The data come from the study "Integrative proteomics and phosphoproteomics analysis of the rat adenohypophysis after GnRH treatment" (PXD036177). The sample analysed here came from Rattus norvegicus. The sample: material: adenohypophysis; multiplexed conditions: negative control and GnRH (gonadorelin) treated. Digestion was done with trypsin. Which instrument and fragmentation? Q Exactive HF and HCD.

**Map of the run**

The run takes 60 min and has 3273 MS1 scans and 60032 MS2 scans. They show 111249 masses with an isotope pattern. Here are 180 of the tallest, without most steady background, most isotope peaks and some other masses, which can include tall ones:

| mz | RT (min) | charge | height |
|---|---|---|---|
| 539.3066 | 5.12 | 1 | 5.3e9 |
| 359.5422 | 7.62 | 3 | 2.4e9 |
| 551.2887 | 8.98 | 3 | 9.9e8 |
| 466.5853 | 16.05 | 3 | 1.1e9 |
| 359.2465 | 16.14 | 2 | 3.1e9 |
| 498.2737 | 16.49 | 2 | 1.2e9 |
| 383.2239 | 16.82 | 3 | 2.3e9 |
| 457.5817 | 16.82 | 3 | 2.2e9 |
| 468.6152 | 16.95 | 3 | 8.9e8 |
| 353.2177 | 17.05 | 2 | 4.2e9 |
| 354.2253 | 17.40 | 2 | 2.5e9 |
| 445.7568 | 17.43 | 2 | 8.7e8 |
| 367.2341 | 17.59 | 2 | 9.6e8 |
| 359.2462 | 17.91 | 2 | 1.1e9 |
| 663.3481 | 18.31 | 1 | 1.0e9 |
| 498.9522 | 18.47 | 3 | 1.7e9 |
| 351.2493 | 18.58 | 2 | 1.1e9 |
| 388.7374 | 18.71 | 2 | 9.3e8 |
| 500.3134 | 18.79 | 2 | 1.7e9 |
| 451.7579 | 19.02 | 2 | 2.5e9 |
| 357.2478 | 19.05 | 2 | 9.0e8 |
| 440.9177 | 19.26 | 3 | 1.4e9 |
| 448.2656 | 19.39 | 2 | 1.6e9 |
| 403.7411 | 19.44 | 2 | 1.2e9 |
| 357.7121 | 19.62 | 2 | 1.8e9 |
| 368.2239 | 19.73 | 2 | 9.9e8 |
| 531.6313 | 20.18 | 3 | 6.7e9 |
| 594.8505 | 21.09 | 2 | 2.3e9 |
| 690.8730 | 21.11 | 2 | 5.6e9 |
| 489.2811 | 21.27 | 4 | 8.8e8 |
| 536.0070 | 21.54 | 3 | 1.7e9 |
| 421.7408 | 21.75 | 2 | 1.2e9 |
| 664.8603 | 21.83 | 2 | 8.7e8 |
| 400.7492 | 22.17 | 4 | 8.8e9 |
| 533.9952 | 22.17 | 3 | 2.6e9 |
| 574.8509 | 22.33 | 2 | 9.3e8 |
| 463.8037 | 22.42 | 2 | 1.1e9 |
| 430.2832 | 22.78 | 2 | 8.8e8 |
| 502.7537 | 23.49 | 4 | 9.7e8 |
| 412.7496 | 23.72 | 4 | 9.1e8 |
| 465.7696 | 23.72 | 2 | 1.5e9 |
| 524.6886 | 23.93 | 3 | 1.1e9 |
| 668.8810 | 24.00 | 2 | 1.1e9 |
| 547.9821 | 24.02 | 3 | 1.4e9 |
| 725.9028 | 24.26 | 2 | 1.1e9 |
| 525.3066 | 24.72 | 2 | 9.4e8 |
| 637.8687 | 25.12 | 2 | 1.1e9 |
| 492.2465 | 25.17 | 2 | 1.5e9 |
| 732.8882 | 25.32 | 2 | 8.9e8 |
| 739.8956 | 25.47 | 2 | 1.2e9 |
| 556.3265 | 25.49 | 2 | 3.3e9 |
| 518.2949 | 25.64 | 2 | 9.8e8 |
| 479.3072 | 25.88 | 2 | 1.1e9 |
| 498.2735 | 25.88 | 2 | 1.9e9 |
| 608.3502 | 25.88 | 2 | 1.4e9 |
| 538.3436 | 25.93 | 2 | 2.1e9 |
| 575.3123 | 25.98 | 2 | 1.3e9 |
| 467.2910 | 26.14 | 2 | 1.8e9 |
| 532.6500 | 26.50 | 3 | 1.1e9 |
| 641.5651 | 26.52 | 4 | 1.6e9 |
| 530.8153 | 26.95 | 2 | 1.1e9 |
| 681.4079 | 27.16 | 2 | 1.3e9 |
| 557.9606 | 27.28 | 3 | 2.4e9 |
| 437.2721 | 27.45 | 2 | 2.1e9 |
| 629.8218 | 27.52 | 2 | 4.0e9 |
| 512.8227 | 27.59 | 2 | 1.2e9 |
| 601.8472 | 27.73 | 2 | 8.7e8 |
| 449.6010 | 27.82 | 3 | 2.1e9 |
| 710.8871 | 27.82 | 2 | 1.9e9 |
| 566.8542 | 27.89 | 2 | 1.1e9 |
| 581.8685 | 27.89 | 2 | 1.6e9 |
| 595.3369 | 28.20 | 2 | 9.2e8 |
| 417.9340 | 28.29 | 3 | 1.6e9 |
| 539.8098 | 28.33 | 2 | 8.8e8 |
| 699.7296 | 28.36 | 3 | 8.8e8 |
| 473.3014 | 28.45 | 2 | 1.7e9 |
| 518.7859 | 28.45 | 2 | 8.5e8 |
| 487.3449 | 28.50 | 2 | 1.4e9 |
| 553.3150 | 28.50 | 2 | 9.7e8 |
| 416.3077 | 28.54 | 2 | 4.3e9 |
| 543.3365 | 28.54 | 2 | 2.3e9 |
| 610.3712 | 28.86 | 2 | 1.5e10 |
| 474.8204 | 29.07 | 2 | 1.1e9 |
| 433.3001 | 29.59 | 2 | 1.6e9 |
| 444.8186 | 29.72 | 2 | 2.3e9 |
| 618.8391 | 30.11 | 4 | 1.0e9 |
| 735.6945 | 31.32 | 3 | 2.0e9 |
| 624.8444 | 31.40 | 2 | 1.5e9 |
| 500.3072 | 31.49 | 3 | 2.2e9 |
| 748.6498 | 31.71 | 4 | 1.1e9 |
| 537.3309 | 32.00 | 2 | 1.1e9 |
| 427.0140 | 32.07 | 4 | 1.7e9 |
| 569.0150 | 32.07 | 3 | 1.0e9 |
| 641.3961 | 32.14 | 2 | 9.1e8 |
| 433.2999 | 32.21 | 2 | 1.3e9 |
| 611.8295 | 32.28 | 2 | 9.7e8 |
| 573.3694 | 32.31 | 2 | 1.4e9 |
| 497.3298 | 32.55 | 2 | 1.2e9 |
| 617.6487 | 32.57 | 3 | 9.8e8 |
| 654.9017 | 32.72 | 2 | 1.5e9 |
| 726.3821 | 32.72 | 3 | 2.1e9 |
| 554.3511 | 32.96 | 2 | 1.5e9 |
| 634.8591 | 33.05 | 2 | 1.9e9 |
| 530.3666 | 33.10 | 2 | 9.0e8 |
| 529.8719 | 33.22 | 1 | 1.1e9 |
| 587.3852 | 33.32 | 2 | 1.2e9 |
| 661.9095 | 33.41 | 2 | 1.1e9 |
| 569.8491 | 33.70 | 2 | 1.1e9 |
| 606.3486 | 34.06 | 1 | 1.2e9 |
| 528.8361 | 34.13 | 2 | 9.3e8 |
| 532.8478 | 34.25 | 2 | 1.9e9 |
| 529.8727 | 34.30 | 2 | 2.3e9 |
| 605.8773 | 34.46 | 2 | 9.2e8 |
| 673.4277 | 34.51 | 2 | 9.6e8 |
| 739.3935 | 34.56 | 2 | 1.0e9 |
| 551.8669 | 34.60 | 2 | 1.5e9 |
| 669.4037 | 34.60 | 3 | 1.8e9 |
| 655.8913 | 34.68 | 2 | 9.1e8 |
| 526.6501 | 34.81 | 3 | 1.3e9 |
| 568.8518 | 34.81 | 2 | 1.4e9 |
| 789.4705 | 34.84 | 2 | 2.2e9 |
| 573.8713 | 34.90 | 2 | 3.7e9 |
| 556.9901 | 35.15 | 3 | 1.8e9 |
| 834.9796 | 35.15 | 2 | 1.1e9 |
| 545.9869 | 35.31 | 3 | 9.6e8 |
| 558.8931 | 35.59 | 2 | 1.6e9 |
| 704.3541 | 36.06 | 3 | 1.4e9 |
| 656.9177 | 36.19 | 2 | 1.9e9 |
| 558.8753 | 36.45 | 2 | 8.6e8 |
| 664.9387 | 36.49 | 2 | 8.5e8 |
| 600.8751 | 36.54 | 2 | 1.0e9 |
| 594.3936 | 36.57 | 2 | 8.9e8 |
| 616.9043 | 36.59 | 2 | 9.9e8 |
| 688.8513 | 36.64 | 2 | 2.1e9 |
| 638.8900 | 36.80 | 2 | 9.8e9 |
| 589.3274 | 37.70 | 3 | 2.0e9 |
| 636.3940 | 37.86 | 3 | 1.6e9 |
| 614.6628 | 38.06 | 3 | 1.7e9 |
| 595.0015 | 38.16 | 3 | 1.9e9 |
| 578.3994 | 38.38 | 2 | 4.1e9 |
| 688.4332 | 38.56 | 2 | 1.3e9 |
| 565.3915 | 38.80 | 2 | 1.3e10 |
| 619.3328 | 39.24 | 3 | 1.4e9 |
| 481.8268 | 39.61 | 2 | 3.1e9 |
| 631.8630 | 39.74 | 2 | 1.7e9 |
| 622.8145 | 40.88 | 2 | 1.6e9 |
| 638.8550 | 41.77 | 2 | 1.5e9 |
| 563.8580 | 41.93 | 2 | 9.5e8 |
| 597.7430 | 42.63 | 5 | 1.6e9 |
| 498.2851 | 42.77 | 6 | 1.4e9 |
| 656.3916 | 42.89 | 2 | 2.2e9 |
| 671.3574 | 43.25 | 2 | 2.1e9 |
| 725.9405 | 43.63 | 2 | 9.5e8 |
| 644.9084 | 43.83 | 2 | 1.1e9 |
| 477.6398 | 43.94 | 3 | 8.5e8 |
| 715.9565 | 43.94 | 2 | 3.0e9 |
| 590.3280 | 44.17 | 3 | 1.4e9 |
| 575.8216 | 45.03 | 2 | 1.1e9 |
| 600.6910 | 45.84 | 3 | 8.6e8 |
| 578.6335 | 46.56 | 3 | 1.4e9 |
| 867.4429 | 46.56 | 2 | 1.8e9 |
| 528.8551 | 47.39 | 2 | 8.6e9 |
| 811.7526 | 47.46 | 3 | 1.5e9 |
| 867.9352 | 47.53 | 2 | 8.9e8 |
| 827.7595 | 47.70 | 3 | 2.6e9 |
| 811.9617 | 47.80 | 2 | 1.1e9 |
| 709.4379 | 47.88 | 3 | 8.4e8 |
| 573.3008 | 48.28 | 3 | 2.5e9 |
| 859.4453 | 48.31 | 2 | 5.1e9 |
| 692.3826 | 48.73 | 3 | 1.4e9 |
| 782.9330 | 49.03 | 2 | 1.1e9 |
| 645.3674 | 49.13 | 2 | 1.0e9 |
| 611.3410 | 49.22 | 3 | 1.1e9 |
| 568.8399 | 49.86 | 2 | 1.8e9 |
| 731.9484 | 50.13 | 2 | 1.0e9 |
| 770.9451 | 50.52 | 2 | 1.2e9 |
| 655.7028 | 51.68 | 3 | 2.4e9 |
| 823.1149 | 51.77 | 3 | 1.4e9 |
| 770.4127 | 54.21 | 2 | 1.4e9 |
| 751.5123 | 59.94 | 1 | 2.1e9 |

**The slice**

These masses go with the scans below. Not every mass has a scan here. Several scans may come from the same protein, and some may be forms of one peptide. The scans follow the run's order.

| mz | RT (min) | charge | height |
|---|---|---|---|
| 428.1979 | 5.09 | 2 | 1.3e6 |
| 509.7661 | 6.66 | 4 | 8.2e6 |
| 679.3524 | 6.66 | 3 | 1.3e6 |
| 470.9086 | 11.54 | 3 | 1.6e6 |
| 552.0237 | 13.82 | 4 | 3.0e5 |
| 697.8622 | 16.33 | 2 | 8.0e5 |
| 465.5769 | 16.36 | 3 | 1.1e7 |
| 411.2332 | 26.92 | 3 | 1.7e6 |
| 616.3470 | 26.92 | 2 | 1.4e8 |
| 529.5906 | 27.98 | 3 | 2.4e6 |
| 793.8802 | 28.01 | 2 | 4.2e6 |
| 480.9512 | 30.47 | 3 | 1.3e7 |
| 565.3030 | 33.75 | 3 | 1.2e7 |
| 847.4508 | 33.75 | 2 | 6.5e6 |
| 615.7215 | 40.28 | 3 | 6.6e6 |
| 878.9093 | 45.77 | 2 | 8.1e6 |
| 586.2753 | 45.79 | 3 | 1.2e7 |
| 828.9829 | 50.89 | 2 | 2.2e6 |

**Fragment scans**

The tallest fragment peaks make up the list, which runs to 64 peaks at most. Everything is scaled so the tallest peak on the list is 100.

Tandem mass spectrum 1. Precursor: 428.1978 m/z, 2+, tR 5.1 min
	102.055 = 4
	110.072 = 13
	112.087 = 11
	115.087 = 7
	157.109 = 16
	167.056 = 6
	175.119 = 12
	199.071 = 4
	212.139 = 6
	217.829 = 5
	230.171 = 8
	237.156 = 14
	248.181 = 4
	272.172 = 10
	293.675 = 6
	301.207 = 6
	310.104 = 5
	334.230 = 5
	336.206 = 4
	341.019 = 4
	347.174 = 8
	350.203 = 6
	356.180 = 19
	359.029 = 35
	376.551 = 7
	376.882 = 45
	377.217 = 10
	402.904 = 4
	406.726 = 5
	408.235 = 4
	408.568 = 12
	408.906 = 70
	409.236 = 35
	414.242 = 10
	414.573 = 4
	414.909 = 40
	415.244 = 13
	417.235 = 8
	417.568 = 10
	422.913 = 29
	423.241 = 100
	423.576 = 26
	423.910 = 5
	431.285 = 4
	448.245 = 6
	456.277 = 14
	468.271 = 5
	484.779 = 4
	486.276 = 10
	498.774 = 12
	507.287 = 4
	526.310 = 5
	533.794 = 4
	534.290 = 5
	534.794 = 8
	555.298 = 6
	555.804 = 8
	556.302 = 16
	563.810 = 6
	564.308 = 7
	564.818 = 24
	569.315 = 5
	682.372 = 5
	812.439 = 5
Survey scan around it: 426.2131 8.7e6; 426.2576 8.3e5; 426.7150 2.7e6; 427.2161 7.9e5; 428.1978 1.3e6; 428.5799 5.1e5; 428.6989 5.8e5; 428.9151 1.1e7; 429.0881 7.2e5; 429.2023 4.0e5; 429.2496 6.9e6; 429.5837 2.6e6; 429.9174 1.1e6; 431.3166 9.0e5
Candidate peptides: unidentified

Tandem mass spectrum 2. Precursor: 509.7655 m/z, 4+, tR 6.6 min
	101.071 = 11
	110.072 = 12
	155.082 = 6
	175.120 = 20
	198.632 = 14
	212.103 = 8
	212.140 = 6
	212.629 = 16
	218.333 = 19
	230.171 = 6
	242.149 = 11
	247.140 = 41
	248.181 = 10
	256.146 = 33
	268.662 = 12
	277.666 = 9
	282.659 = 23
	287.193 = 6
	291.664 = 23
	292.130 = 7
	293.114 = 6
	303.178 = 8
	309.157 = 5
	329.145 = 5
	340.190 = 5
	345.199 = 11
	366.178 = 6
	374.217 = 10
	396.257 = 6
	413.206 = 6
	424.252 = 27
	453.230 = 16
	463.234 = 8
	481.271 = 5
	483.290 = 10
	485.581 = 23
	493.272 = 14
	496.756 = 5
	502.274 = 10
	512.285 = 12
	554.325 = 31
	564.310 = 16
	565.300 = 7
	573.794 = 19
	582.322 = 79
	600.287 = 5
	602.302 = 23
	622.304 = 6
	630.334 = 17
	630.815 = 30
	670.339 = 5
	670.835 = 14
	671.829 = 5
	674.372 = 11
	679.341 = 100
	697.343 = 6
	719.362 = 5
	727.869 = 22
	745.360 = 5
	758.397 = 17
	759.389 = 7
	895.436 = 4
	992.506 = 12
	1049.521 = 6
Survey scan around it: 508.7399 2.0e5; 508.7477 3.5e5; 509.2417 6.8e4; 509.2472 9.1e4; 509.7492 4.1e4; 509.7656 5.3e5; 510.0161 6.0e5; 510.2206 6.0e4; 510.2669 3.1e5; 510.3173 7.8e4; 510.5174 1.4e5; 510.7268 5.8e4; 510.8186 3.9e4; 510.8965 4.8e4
Candidate peptides:
#1 [TMT6plex]-GHSAPPGGPGPHQQQAGAR, 99%
Protein: Similar to RIKEN cDNA 2010107G23 (Predicted), isoform CRA_a (Fam241b, F7EPJ6)
Peak annotations:
* 101.071 = Q immonium
* 110.072 = H immonium
* 155.082 = internal-PG
* 175.120 = y1
* 212.103 = internal-PGG
* 212.629 = b2(2+)
* 230.171 = tag ion
* 247.140 = b3-H2O(2+)
* 256.146 = b3(2+)
* 282.659 = b4-H2O(2+)
* 287.193 = b1
* 291.664 = b4(2+)
* 303.178 = y3
* 309.157 = internal-PPGG
* 340.190 = b5(2+)
* 366.178 = internal-PGGPG
* 374.217 = y4
* 396.257 = a2
* 424.252 = b2
* 453.230 = y14(3+)
* 463.234 = internal-PPGGPG
* 483.290 = a3
* 485.581 = y15(3+)
* 493.272 = b3-H2O
* 496.756 = y9(2+)
* 502.274 = y5
* 554.325 = a4
* 564.310 = b4-H2O
* 573.794 = y11(2+)
* 582.322 = b4
* 602.302 = y12(2+)
* 622.304 = y13-NH3(2+)
* 630.334 = y6
* 630.815 = y13(2+)
* 679.341 = y14(2+)
* 727.869 = y15(2+)
* 758.397 = y7
* 992.506 = y9
* 1049.521 = y10

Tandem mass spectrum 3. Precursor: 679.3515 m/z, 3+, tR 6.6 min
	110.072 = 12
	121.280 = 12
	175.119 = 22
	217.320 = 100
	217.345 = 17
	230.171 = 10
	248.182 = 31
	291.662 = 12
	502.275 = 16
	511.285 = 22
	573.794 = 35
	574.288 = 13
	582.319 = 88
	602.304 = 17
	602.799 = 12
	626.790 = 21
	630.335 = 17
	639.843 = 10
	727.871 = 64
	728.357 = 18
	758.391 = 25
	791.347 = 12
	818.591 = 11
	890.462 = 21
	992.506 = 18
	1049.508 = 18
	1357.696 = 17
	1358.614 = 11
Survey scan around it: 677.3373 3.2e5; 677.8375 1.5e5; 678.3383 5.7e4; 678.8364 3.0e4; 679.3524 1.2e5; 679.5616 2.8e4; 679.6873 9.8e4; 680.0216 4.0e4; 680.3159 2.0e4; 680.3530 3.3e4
The same neutral mass as scan 2, in a different charge state and at about the same time. The peaks in common include scan 2's y1, y5, y6, y7, y9, y11(2+), y12(2+) and y15(2+).
Candidate peptides:
#1 [TMT6plex]-GHSAPPGGPGPHQQQAGAR, 99%
Protein: Similar to RIKEN cDNA 2010107G23 (Predicted), isoform CRA_a (Fam241b, F7EPJ6)
Peak annotations:
* 110.072 = H immonium
* 175.119 = y1
* 230.171 = tag ion
* 291.662 = b4(2+)
* 502.275 = y5
* 511.285 = b3
* 573.794 = y11(2+)
* 582.319 = b4
* 602.304 = y12(2+)
* 630.335 = y6
* 727.871 = y15(2+)
* 758.391 = y7
* 890.462 = b8
* 992.506 = y9

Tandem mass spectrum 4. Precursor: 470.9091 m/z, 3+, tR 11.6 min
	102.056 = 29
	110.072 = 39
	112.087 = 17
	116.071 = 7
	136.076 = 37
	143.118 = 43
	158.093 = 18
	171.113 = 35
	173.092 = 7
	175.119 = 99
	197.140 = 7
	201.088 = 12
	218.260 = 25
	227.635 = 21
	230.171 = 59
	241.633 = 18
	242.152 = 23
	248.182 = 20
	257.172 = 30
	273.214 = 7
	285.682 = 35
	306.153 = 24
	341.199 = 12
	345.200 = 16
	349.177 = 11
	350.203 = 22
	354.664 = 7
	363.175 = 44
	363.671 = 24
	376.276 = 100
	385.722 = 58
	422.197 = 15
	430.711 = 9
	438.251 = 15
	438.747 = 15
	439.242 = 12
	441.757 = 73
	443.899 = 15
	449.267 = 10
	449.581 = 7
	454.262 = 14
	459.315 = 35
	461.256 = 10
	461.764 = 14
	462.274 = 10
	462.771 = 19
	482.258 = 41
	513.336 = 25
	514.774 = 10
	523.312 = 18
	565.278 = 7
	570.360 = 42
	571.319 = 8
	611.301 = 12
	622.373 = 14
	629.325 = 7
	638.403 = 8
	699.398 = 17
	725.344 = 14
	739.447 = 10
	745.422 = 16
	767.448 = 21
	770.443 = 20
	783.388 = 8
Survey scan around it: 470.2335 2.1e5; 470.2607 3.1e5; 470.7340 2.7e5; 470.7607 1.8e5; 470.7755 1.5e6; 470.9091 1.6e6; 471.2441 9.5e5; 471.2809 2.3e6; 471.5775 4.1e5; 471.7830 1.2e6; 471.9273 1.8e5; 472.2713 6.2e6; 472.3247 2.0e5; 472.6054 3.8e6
Candidate peptides:
#1 [TMT6plex]-DHENYM[Oxidation]K[TMT6plex], 99%
Protein: Protein-L-isoaspartate O-methyltransferase domain-containing protein 1 (Pcmtd1, D4A629)
Peak annotations:
* 102.056 = E immonium
* 110.072 = H immonium
* 136.076 = Y immonium
* 230.171 = tag ion
* 241.633 = b2(2+)
* 306.153 = b3(2+)
* 345.200 = b1
* 354.664 = b4-NH3(2+)
* 363.175 = b4(2+)
* 376.276 = y1
* 454.262 = a2
* 459.315 = y2-CH4SO
* 482.258 = b2
* 523.312 = y2
* 611.301 = b3
* 725.344 = b4
* 783.388 = y4-NH3

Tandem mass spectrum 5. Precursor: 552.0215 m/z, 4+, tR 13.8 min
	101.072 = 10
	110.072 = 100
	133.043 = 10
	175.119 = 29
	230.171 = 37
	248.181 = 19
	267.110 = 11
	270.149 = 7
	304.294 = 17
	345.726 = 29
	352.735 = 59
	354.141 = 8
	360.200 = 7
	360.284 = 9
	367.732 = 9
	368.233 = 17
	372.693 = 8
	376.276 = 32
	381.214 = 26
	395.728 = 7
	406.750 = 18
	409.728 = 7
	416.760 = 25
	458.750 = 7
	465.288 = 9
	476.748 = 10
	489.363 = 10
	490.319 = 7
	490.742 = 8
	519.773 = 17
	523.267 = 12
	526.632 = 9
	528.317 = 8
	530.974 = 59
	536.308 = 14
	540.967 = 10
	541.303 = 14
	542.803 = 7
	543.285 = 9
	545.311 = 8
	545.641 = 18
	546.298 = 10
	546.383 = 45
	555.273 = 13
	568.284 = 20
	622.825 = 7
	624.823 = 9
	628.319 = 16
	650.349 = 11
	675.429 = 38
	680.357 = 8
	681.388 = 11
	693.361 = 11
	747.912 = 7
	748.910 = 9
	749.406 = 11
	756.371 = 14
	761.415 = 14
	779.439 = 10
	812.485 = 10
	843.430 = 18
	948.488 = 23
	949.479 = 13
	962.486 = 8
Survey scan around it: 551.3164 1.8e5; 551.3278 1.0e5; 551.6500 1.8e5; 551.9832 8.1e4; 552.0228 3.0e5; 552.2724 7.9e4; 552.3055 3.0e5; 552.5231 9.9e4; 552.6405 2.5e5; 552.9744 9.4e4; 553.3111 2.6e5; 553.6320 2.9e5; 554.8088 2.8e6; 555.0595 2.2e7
Candidate peptides: unidentified

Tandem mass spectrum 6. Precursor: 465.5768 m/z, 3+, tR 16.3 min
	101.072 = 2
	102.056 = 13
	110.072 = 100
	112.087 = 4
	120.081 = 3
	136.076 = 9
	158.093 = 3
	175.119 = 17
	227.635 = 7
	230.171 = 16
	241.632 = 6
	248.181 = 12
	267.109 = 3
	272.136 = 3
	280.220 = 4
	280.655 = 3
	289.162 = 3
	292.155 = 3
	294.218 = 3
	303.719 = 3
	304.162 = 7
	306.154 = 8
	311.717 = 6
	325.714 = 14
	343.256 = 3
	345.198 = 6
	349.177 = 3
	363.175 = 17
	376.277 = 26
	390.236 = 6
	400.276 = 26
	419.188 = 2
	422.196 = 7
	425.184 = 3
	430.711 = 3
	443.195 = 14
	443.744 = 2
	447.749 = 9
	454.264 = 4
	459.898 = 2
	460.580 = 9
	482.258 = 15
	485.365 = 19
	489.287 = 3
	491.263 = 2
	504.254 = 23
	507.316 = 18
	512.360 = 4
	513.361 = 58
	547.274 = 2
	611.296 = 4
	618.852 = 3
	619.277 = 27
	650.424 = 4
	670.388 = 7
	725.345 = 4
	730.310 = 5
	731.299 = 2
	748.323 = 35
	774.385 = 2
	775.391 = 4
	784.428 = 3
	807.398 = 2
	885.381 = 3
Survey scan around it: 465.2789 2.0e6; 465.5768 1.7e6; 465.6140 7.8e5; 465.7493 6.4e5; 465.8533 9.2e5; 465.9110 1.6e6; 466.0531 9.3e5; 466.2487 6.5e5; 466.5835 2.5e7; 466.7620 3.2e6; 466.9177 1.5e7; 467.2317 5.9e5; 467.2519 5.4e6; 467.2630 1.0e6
Compared with scan 4, this peptide measures about 16.00 Da lighter. The peaks in common include scan 4's b1, b2, b2(2+), b3, b3(2+), b4, b4(2+) and y1. Shifted by that mass: scan 4's y2 to 507.316.
Candidate peptides:
#1 [TMT6plex]-DHENYMK[TMT6plex], 99%
Protein: Protein-L-isoaspartate O-methyltransferase domain-containing protein 1 (Pcmtd1, D4A629)
Peak annotations:
* 102.056 = E immonium
* 110.072 = H immonium
* 136.076 = Y immonium
* 230.171 = tag ion
* 241.632 = b2(2+)
* 306.154 = b3(2+)
* 345.198 = b1
* 363.175 = b4(2+)
* 376.277 = y1
* 454.264 = a2
* 459.898 = p-NH3(3+)
* 482.258 = b2
* 507.316 = y2
* 611.296 = b3
* 670.388 = y3
* 725.345 = b4
* 784.428 = y4

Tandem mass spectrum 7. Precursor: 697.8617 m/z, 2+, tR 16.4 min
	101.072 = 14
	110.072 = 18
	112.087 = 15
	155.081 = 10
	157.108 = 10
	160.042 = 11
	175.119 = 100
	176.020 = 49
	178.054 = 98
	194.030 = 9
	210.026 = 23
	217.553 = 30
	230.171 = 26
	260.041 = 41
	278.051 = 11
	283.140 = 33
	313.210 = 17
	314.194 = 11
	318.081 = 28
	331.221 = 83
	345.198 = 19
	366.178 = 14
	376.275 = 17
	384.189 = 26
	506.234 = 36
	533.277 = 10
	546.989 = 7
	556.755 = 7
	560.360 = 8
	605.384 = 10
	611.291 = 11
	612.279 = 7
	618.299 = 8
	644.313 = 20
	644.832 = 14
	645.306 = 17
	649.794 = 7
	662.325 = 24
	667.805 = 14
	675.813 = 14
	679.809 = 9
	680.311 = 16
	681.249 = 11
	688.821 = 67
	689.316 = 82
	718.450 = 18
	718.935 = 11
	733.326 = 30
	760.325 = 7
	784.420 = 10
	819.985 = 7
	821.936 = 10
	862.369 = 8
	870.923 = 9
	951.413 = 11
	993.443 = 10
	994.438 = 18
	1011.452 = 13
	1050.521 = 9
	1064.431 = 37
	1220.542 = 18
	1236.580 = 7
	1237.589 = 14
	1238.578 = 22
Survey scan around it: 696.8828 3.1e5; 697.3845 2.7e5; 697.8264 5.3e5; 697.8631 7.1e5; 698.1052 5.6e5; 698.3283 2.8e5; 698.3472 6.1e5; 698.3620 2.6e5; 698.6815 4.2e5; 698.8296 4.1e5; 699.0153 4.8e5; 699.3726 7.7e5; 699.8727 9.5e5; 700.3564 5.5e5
The same neutral mass as scan 6, in a different charge state and at about the same time. The peaks in common include that scan's b1, b3, y1 and y4.
Candidate peptides:
#1 [TMT6plex]-DHENYMK[TMT6plex], 90%
Protein: Protein-L-isoaspartate O-methyltransferase domain-containing protein 1 (Pcmtd1, D4A629)
Peak annotations:
* 110.072 = H immonium
* 230.171 = tag ion
* 345.198 = b1
* 376.275 = y1
* 611.291 = b3
* 784.420 = y4
* 1050.521 = y6

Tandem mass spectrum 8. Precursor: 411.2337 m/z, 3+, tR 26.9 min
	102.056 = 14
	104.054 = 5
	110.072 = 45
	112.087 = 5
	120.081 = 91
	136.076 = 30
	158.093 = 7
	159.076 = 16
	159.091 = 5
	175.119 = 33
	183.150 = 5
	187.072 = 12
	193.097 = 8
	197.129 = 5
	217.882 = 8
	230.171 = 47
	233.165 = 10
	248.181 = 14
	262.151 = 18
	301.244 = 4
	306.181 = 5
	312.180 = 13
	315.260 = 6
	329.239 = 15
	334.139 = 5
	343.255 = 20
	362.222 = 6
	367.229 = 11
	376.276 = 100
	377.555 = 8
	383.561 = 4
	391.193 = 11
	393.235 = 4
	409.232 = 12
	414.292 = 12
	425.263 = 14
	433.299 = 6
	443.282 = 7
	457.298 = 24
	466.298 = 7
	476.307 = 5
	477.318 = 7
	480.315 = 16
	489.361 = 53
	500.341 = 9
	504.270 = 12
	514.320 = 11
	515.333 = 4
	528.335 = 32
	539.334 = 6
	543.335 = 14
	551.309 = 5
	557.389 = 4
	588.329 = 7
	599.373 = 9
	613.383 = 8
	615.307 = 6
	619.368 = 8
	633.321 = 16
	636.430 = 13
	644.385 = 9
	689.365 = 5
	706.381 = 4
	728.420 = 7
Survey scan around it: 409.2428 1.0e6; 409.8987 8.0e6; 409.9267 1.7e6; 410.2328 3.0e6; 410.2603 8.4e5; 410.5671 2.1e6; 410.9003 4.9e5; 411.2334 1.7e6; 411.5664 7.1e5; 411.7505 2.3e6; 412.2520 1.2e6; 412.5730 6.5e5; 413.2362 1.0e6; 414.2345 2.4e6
Candidate peptides:
#1 [TMT6plex]-INAAEIESR, 99%
Protein: Tyrosine-protein phosphatase non-receptor type 11 (Ptpn11, P41499)
Peak annotations:
* 102.056 = E immonium
* 112.087 = R-NH3 immonium
* 158.093 = y1-NH3
* 175.119 = y1
* 230.171 = tag ion
* 262.151 = y2
* 315.260 = a1
* 343.255 = b1
* 391.193 = y3
* 457.298 = b2
* 500.341 = a3
* 528.335 = b3
* 599.373 = b4
* 615.307 = y5-H2O
* 633.321 = y5
* 728.420 = b5
Likely co-fragmented peptide: [TMT6plex]-LAETYLHR, 3+, precursor 411.24. Ions: y2 312.180, b2 414.292, y3 425.263, b3 543.335, y4 588.329, b4 644.385

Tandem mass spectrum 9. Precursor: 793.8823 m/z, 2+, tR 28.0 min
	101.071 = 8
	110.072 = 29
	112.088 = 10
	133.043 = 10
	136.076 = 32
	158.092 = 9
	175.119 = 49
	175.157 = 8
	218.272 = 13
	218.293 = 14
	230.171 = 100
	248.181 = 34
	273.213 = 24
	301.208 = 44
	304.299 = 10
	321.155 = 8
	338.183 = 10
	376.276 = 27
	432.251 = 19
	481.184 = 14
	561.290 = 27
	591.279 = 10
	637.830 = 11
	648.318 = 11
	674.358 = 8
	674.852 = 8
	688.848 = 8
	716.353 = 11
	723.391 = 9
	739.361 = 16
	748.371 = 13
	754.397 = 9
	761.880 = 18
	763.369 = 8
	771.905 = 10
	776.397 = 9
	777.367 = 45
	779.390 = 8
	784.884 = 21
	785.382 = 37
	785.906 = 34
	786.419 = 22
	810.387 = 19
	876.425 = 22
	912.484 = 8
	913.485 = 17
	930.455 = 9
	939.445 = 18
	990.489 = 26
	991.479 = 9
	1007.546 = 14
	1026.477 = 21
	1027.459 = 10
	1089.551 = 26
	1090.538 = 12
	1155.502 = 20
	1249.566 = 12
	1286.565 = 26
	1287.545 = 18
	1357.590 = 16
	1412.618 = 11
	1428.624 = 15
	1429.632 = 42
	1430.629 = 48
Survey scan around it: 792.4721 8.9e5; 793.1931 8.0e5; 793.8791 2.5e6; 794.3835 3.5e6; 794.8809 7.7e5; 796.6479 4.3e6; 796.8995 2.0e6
Candidate peptides:
#1 [TMT6plex]-AMESEVNVC[Carbamidomethyl]YR, 99%
Protein: THO complex subunit 5 homolog (Thoc5, Q68FX7)
Peak annotations:
* 112.088 = R-NH3 immonium
* 133.043 = C(cam) immonium
* 136.076 = Y immonium
* 158.092 = y1-NH3
* 175.119 = y1
* 230.171 = tag ion
* 273.213 = a1
* 301.208 = b1
* 321.155 = y2-NH3
* 338.183 = y2
* 432.251 = b2
* 481.184 = y3-NH3
* 561.290 = b3
* 648.318 = b4
* 777.367 = b5
* 784.884 = p-H2O(2+)
* 785.382 = p-H2O(2+)+i
* 810.387 = y6
* 876.425 = b6
* 939.445 = y7
* 990.489 = b7
* 1026.477 = y8
* 1089.551 = b8
* 1155.502 = y9
* 1249.566 = b9
* 1286.565 = y10
* 1412.618 = b10

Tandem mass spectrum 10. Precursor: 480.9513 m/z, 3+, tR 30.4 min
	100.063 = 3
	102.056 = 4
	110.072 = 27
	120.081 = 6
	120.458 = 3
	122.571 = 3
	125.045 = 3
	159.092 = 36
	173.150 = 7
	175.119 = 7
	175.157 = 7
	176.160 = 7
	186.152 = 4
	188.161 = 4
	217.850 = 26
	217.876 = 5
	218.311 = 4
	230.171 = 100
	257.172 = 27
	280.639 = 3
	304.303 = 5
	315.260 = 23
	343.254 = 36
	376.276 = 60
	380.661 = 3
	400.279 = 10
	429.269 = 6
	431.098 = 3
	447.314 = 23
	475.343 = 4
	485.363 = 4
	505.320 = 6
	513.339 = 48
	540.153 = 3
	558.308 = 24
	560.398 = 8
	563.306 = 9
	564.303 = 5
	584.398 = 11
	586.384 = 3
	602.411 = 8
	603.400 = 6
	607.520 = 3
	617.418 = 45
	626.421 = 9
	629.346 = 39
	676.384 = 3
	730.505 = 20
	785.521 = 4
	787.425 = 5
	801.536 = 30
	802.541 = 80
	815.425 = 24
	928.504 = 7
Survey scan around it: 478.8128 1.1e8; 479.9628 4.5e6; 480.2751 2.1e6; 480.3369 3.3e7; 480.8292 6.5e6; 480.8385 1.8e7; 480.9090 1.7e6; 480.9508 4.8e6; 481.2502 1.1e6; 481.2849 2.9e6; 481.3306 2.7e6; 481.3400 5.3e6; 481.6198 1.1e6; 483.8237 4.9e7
Candidate peptides:
#1 [TMT6plex]-QAEAWLHK[TMT6plex], 99%
Protein: Elongation factor Ts, mitochondrial (Tsfm, Q9QYU2)
Peak annotations:
* 102.056 = E immonium
* 110.072 = H immonium
* 159.092 = W immonium
* 230.171 = tag ion
* 257.172 = y2(2+)
* 376.276 = y1
* 429.269 = b2
* 513.339 = y2
* 558.308 = b3
* 626.421 = y3
* 629.346 = b4
* 815.425 = b5
* 928.504 = b6

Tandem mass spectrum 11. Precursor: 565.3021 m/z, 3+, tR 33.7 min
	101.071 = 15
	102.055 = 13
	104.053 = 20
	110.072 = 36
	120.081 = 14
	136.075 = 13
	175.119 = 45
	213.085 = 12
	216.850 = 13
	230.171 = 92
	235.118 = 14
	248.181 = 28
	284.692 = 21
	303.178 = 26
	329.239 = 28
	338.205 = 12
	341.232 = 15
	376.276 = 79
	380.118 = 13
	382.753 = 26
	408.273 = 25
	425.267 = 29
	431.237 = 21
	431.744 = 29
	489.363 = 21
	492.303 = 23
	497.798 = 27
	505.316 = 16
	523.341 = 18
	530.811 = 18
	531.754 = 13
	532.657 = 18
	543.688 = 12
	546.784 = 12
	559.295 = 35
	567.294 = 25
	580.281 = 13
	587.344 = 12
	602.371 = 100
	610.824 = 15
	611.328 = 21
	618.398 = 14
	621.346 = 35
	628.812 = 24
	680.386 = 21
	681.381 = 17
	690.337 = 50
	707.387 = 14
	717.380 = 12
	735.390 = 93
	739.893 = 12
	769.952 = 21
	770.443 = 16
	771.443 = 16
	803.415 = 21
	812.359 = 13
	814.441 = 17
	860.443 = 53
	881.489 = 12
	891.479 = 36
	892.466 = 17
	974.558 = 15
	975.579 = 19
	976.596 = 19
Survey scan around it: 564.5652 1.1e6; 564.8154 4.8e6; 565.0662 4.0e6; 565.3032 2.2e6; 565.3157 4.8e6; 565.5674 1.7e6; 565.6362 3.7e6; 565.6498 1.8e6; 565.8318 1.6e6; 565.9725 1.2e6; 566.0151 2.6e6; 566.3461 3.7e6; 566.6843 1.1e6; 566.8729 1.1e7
Candidate peptides:
#1 [TMT6plex]-VYENVGLMQQQR, 99%
Protein: Tyrosine-protein phosphatase non-receptor type 11 (Ptpn11, P41499)
Peak annotations:
* 101.071 = Q immonium
* 102.055 = E immonium
* 104.053 = M immonium
* 136.075 = Y immonium
* 175.119 = y1
* 230.171 = tag ion
* 303.178 = y2
* 329.239 = b1
* 431.237 = y3
* 492.303 = b2
* 559.295 = y4
* 621.346 = b3
* 690.337 = y5
* 717.380 = b4-H2O
* 735.390 = b4
* 803.415 = y6
* 860.443 = y7
* 891.479 = b6

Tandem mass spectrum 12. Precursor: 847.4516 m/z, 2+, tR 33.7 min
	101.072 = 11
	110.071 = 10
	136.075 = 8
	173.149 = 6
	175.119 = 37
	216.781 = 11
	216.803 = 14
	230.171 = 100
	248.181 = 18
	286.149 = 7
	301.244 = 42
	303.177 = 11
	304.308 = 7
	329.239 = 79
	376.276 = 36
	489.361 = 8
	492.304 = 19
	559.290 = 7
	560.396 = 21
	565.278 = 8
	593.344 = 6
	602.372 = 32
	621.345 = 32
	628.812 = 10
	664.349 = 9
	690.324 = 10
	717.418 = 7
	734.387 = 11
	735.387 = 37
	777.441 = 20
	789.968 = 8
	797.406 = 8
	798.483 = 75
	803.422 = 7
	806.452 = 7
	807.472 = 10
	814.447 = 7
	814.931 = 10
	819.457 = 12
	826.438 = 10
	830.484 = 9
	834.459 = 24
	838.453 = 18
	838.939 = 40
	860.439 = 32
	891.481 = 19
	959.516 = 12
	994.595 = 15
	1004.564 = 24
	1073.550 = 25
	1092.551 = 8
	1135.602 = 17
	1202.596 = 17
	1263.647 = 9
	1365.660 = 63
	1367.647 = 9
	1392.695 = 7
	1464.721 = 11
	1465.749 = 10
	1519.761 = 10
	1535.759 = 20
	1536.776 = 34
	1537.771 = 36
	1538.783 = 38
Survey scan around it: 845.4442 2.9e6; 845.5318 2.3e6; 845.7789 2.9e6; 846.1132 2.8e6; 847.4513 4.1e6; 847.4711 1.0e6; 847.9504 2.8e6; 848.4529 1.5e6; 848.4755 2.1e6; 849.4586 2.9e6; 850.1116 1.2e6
Same neutral mass as scan 11, at another charge and at about the same time. Shared peaks include scan 11's b4, b6, y1, y2, y4, y5, y6 and y7.
Candidate peptides:
#1 [TMT6plex]-VYENVGLMQQQR, 99%
Protein: Tyrosine-protein phosphatase non-receptor type 11 (Ptpn11, P41499)
Peak annotations:
* 101.072 = Q immonium
* 136.075 = Y immonium
* 175.119 = y1
* 230.171 = tag ion
* 286.149 = y2-NH3
* 301.244 = a1
* 303.177 = y2
* 329.239 = b1
* 492.304 = b2
* 559.290 = y4
* 593.344 = a3
* 621.345 = b3
* 690.324 = y5
* 735.387 = b4
* 803.422 = y6
* 834.459 = b5
* 838.453 = p-H2O(2+)
* 838.939 = p-NH3(2+)
* 860.439 = y7
* 891.481 = b6
* 959.516 = y8
* 1004.564 = b7
* 1073.550 = y9
* 1135.602 = b8
* 1202.596 = y10
* 1263.647 = b9
* 1365.660 = y11
* 1519.761 = b11

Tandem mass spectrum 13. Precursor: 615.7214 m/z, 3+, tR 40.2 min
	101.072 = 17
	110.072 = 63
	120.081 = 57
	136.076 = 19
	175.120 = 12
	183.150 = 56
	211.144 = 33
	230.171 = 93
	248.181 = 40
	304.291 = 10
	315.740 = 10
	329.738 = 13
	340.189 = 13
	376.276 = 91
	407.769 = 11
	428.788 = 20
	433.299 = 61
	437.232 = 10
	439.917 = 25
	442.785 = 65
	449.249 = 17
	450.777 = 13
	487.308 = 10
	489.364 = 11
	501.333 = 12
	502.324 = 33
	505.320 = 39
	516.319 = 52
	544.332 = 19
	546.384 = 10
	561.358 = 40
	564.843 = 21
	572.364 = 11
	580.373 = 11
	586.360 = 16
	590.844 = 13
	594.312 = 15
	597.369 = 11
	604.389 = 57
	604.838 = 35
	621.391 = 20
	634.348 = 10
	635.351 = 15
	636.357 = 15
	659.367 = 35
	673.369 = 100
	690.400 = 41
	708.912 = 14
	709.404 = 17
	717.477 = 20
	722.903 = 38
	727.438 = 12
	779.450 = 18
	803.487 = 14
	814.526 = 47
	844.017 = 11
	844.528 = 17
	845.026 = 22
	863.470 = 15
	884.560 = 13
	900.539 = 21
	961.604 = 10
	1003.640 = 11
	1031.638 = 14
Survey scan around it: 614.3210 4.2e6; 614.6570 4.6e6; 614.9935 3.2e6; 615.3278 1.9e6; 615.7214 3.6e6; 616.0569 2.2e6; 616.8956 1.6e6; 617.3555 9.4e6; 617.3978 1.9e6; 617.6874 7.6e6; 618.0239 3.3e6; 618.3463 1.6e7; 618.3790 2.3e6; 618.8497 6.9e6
Candidate peptides:
#1 [TMT6plex]-K[TMT6plex]APEFPIVEK[TMT6plex], 99%
Protein: BBSome complex member BBS4 (Bbs4, A0A8I6AHB5)
Peak annotations:
* 120.081 = F immonium
* 230.171 = tag ion
* 329.738 = b2(2+)
* 376.276 = y1
* 407.769 = y5(2+)
* 442.785 = b4(2+)
* 487.308 = y2-H2O
* 505.320 = y2
* 516.319 = b5(2+)
* 564.843 = b6(2+)
* 604.389 = y3
* 621.391 = b7(2+)
* 717.477 = y4
* 814.526 = y5
* 884.560 = b4
* 961.604 = y6
* 1003.640 = a5
* 1031.638 = b5

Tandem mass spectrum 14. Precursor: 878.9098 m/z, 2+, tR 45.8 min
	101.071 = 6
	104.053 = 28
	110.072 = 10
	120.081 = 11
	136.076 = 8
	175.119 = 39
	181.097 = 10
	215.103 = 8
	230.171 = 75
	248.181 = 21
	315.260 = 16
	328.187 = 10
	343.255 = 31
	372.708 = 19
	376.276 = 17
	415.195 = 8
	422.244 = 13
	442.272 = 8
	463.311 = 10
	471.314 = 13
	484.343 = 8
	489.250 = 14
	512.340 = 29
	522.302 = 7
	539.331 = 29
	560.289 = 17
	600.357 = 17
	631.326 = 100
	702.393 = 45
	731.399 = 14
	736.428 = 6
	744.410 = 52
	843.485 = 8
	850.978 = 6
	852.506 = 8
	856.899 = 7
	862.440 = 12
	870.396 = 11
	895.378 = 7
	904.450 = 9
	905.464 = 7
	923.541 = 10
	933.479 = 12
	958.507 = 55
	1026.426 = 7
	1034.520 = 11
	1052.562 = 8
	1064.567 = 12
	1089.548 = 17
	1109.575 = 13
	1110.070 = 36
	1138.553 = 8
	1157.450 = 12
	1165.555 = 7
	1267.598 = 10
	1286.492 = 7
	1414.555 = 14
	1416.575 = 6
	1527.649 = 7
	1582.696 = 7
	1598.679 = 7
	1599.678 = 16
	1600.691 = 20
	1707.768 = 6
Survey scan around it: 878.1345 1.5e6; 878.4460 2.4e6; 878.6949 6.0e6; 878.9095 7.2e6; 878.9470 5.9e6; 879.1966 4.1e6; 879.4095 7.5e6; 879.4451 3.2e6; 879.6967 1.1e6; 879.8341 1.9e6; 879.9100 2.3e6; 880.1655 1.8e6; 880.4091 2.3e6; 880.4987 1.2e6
Candidate peptides:
#1 [TMT6plex]-LQEMMATMC[Carbamidomethyl]QER, 99%
Protein: tRNA N6-adenosine threonylcarbamoyltransferase (Osgep, Q9WVS2)
Peak annotations:
* 101.071 = Q immonium
* 104.053 = M immonium
* 175.119 = y1
* 230.171 = tag ion
* 315.260 = a1
* 343.255 = b1
* 415.195 = y3-NH3
* 471.314 = b2
* 600.357 = b3
* 731.399 = b4
* 862.440 = b5
* 870.396 = p-NH3(2+)
* 895.378 = y7
* 933.479 = b6
* 1026.426 = y8
* 1034.520 = b7
* 1157.450 = y9
* 1165.555 = b8
* 1286.492 = y10
* 1414.555 = y11
* 1582.696 = b11

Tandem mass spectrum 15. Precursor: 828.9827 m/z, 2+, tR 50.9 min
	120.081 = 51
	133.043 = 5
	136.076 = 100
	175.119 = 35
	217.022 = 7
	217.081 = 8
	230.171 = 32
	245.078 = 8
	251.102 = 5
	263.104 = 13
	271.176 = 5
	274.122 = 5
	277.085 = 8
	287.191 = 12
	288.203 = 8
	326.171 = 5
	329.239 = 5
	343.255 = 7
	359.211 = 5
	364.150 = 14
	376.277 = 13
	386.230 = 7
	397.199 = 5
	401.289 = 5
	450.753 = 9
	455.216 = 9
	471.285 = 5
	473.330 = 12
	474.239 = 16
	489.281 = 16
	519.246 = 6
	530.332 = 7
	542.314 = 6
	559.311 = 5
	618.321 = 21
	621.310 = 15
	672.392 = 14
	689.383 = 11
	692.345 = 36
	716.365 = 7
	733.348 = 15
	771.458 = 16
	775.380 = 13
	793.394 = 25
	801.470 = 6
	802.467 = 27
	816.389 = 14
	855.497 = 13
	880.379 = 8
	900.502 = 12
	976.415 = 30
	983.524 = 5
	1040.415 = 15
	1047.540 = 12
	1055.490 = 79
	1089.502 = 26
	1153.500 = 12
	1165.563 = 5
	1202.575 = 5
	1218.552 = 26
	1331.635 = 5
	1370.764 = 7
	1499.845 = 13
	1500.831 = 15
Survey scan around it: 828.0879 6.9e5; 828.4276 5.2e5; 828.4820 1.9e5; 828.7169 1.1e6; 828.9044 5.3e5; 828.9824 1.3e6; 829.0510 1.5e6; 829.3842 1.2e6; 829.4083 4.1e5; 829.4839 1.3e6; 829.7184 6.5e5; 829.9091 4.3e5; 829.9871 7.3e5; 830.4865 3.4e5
Candidate peptides:
#1 [TMT6plex]-GPSAFIPVEEILR, 99%
Protein: RCG31441 (Sesn2, A0A8I5Y865)
Peak annotations:
* 120.081 = F immonium
* 175.119 = y1
* 230.171 = tag ion
* 271.176 = y2-NH3
* 287.191 = b1
* 288.203 = y2
* 401.289 = y3
* 471.285 = b3
* 530.332 = y4
* 542.314 = b4
* 689.383 = b5
* 802.467 = b6
* 855.497 = y7
* 1370.764 = y12
Likely co-fragmented peptide: [TMT6plex]-EDFATFDYILC[Carbamidomethyl]M[Oxidation]DESNLR, 3+, precursor 828.72. Ions: b2 474.239, y4 489.281, y5 618.321, b3 621.310, b4 692.345, y6 733.348, b5 793.394, y7 880.379, y8 1040.415, b7 1055.490, y9 1153.500, b8 1218.552, b9 1331.635

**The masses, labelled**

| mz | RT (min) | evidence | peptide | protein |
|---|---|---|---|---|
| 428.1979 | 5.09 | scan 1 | unknown | - |
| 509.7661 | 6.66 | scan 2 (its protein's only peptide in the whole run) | [TMT6plex]-GHSAPPGGPGPHQQQAGAR | Fam241b (rests on one peptide) |
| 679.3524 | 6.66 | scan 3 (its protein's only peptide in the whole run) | [TMT6plex]-GHSAPPGGPGPHQQQAGAR | Fam241b (rests on one peptide) |
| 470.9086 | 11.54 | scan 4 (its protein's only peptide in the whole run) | [TMT6plex]-DHENYM[Oxidation]K[TMT6plex] | Pcmtd1 (rests on one peptide) |
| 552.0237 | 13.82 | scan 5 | unknown | - |
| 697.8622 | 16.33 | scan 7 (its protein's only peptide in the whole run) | [TMT6plex]-DHENYMK[TMT6plex] | Pcmtd1 (rests on one peptide) |
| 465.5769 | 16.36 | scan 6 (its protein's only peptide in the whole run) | [TMT6plex]-DHENYMK[TMT6plex] | Pcmtd1 (rests on one peptide) |
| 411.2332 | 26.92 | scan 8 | [TMT6plex]-INAAEIESR | Ptpn11 |
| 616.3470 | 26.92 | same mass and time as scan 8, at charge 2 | [TMT6plex]-INAAEIESR | Ptpn11 |
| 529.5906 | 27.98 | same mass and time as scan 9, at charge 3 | [TMT6plex]-AMESEVNVC[Carbamidomethyl]YR | Thoc5 |
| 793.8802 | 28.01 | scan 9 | [TMT6plex]-AMESEVNVC[Carbamidomethyl]YR | Thoc5 |
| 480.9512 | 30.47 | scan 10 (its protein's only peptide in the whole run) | [TMT6plex]-QAEAWLHK[TMT6plex] | Tsfm (rests on one peptide) |
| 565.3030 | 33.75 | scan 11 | [TMT6plex]-VYENVGLMQQQR | Ptpn11 |
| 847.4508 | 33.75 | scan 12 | [TMT6plex]-VYENVGLMQQQR | Ptpn11 |
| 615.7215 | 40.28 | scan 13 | [TMT6plex]-K[TMT6plex]APEFPIVEK[TMT6plex] | Bbs4 |
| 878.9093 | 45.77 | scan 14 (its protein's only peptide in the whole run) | [TMT6plex]-LQEMMATMC[Carbamidomethyl]QER | Osgep (rests on one peptide) |
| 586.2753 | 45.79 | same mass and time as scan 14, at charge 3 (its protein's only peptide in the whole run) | [TMT6plex]-LQEMMATMC[Carbamidomethyl]QER | Osgep (rests on one peptide) |
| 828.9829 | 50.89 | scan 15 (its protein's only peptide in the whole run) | [TMT6plex]-GPSAFIPVEEILR | Sesn2 (rests on one peptide) |

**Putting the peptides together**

- Scans 8, 11 and 12: 2 peptides of Tyrosine-protein phosphatase non-receptor type 11 (Ptpn11, P41499). These scans cover residues 221-229 and 579-590 of its 593 residues.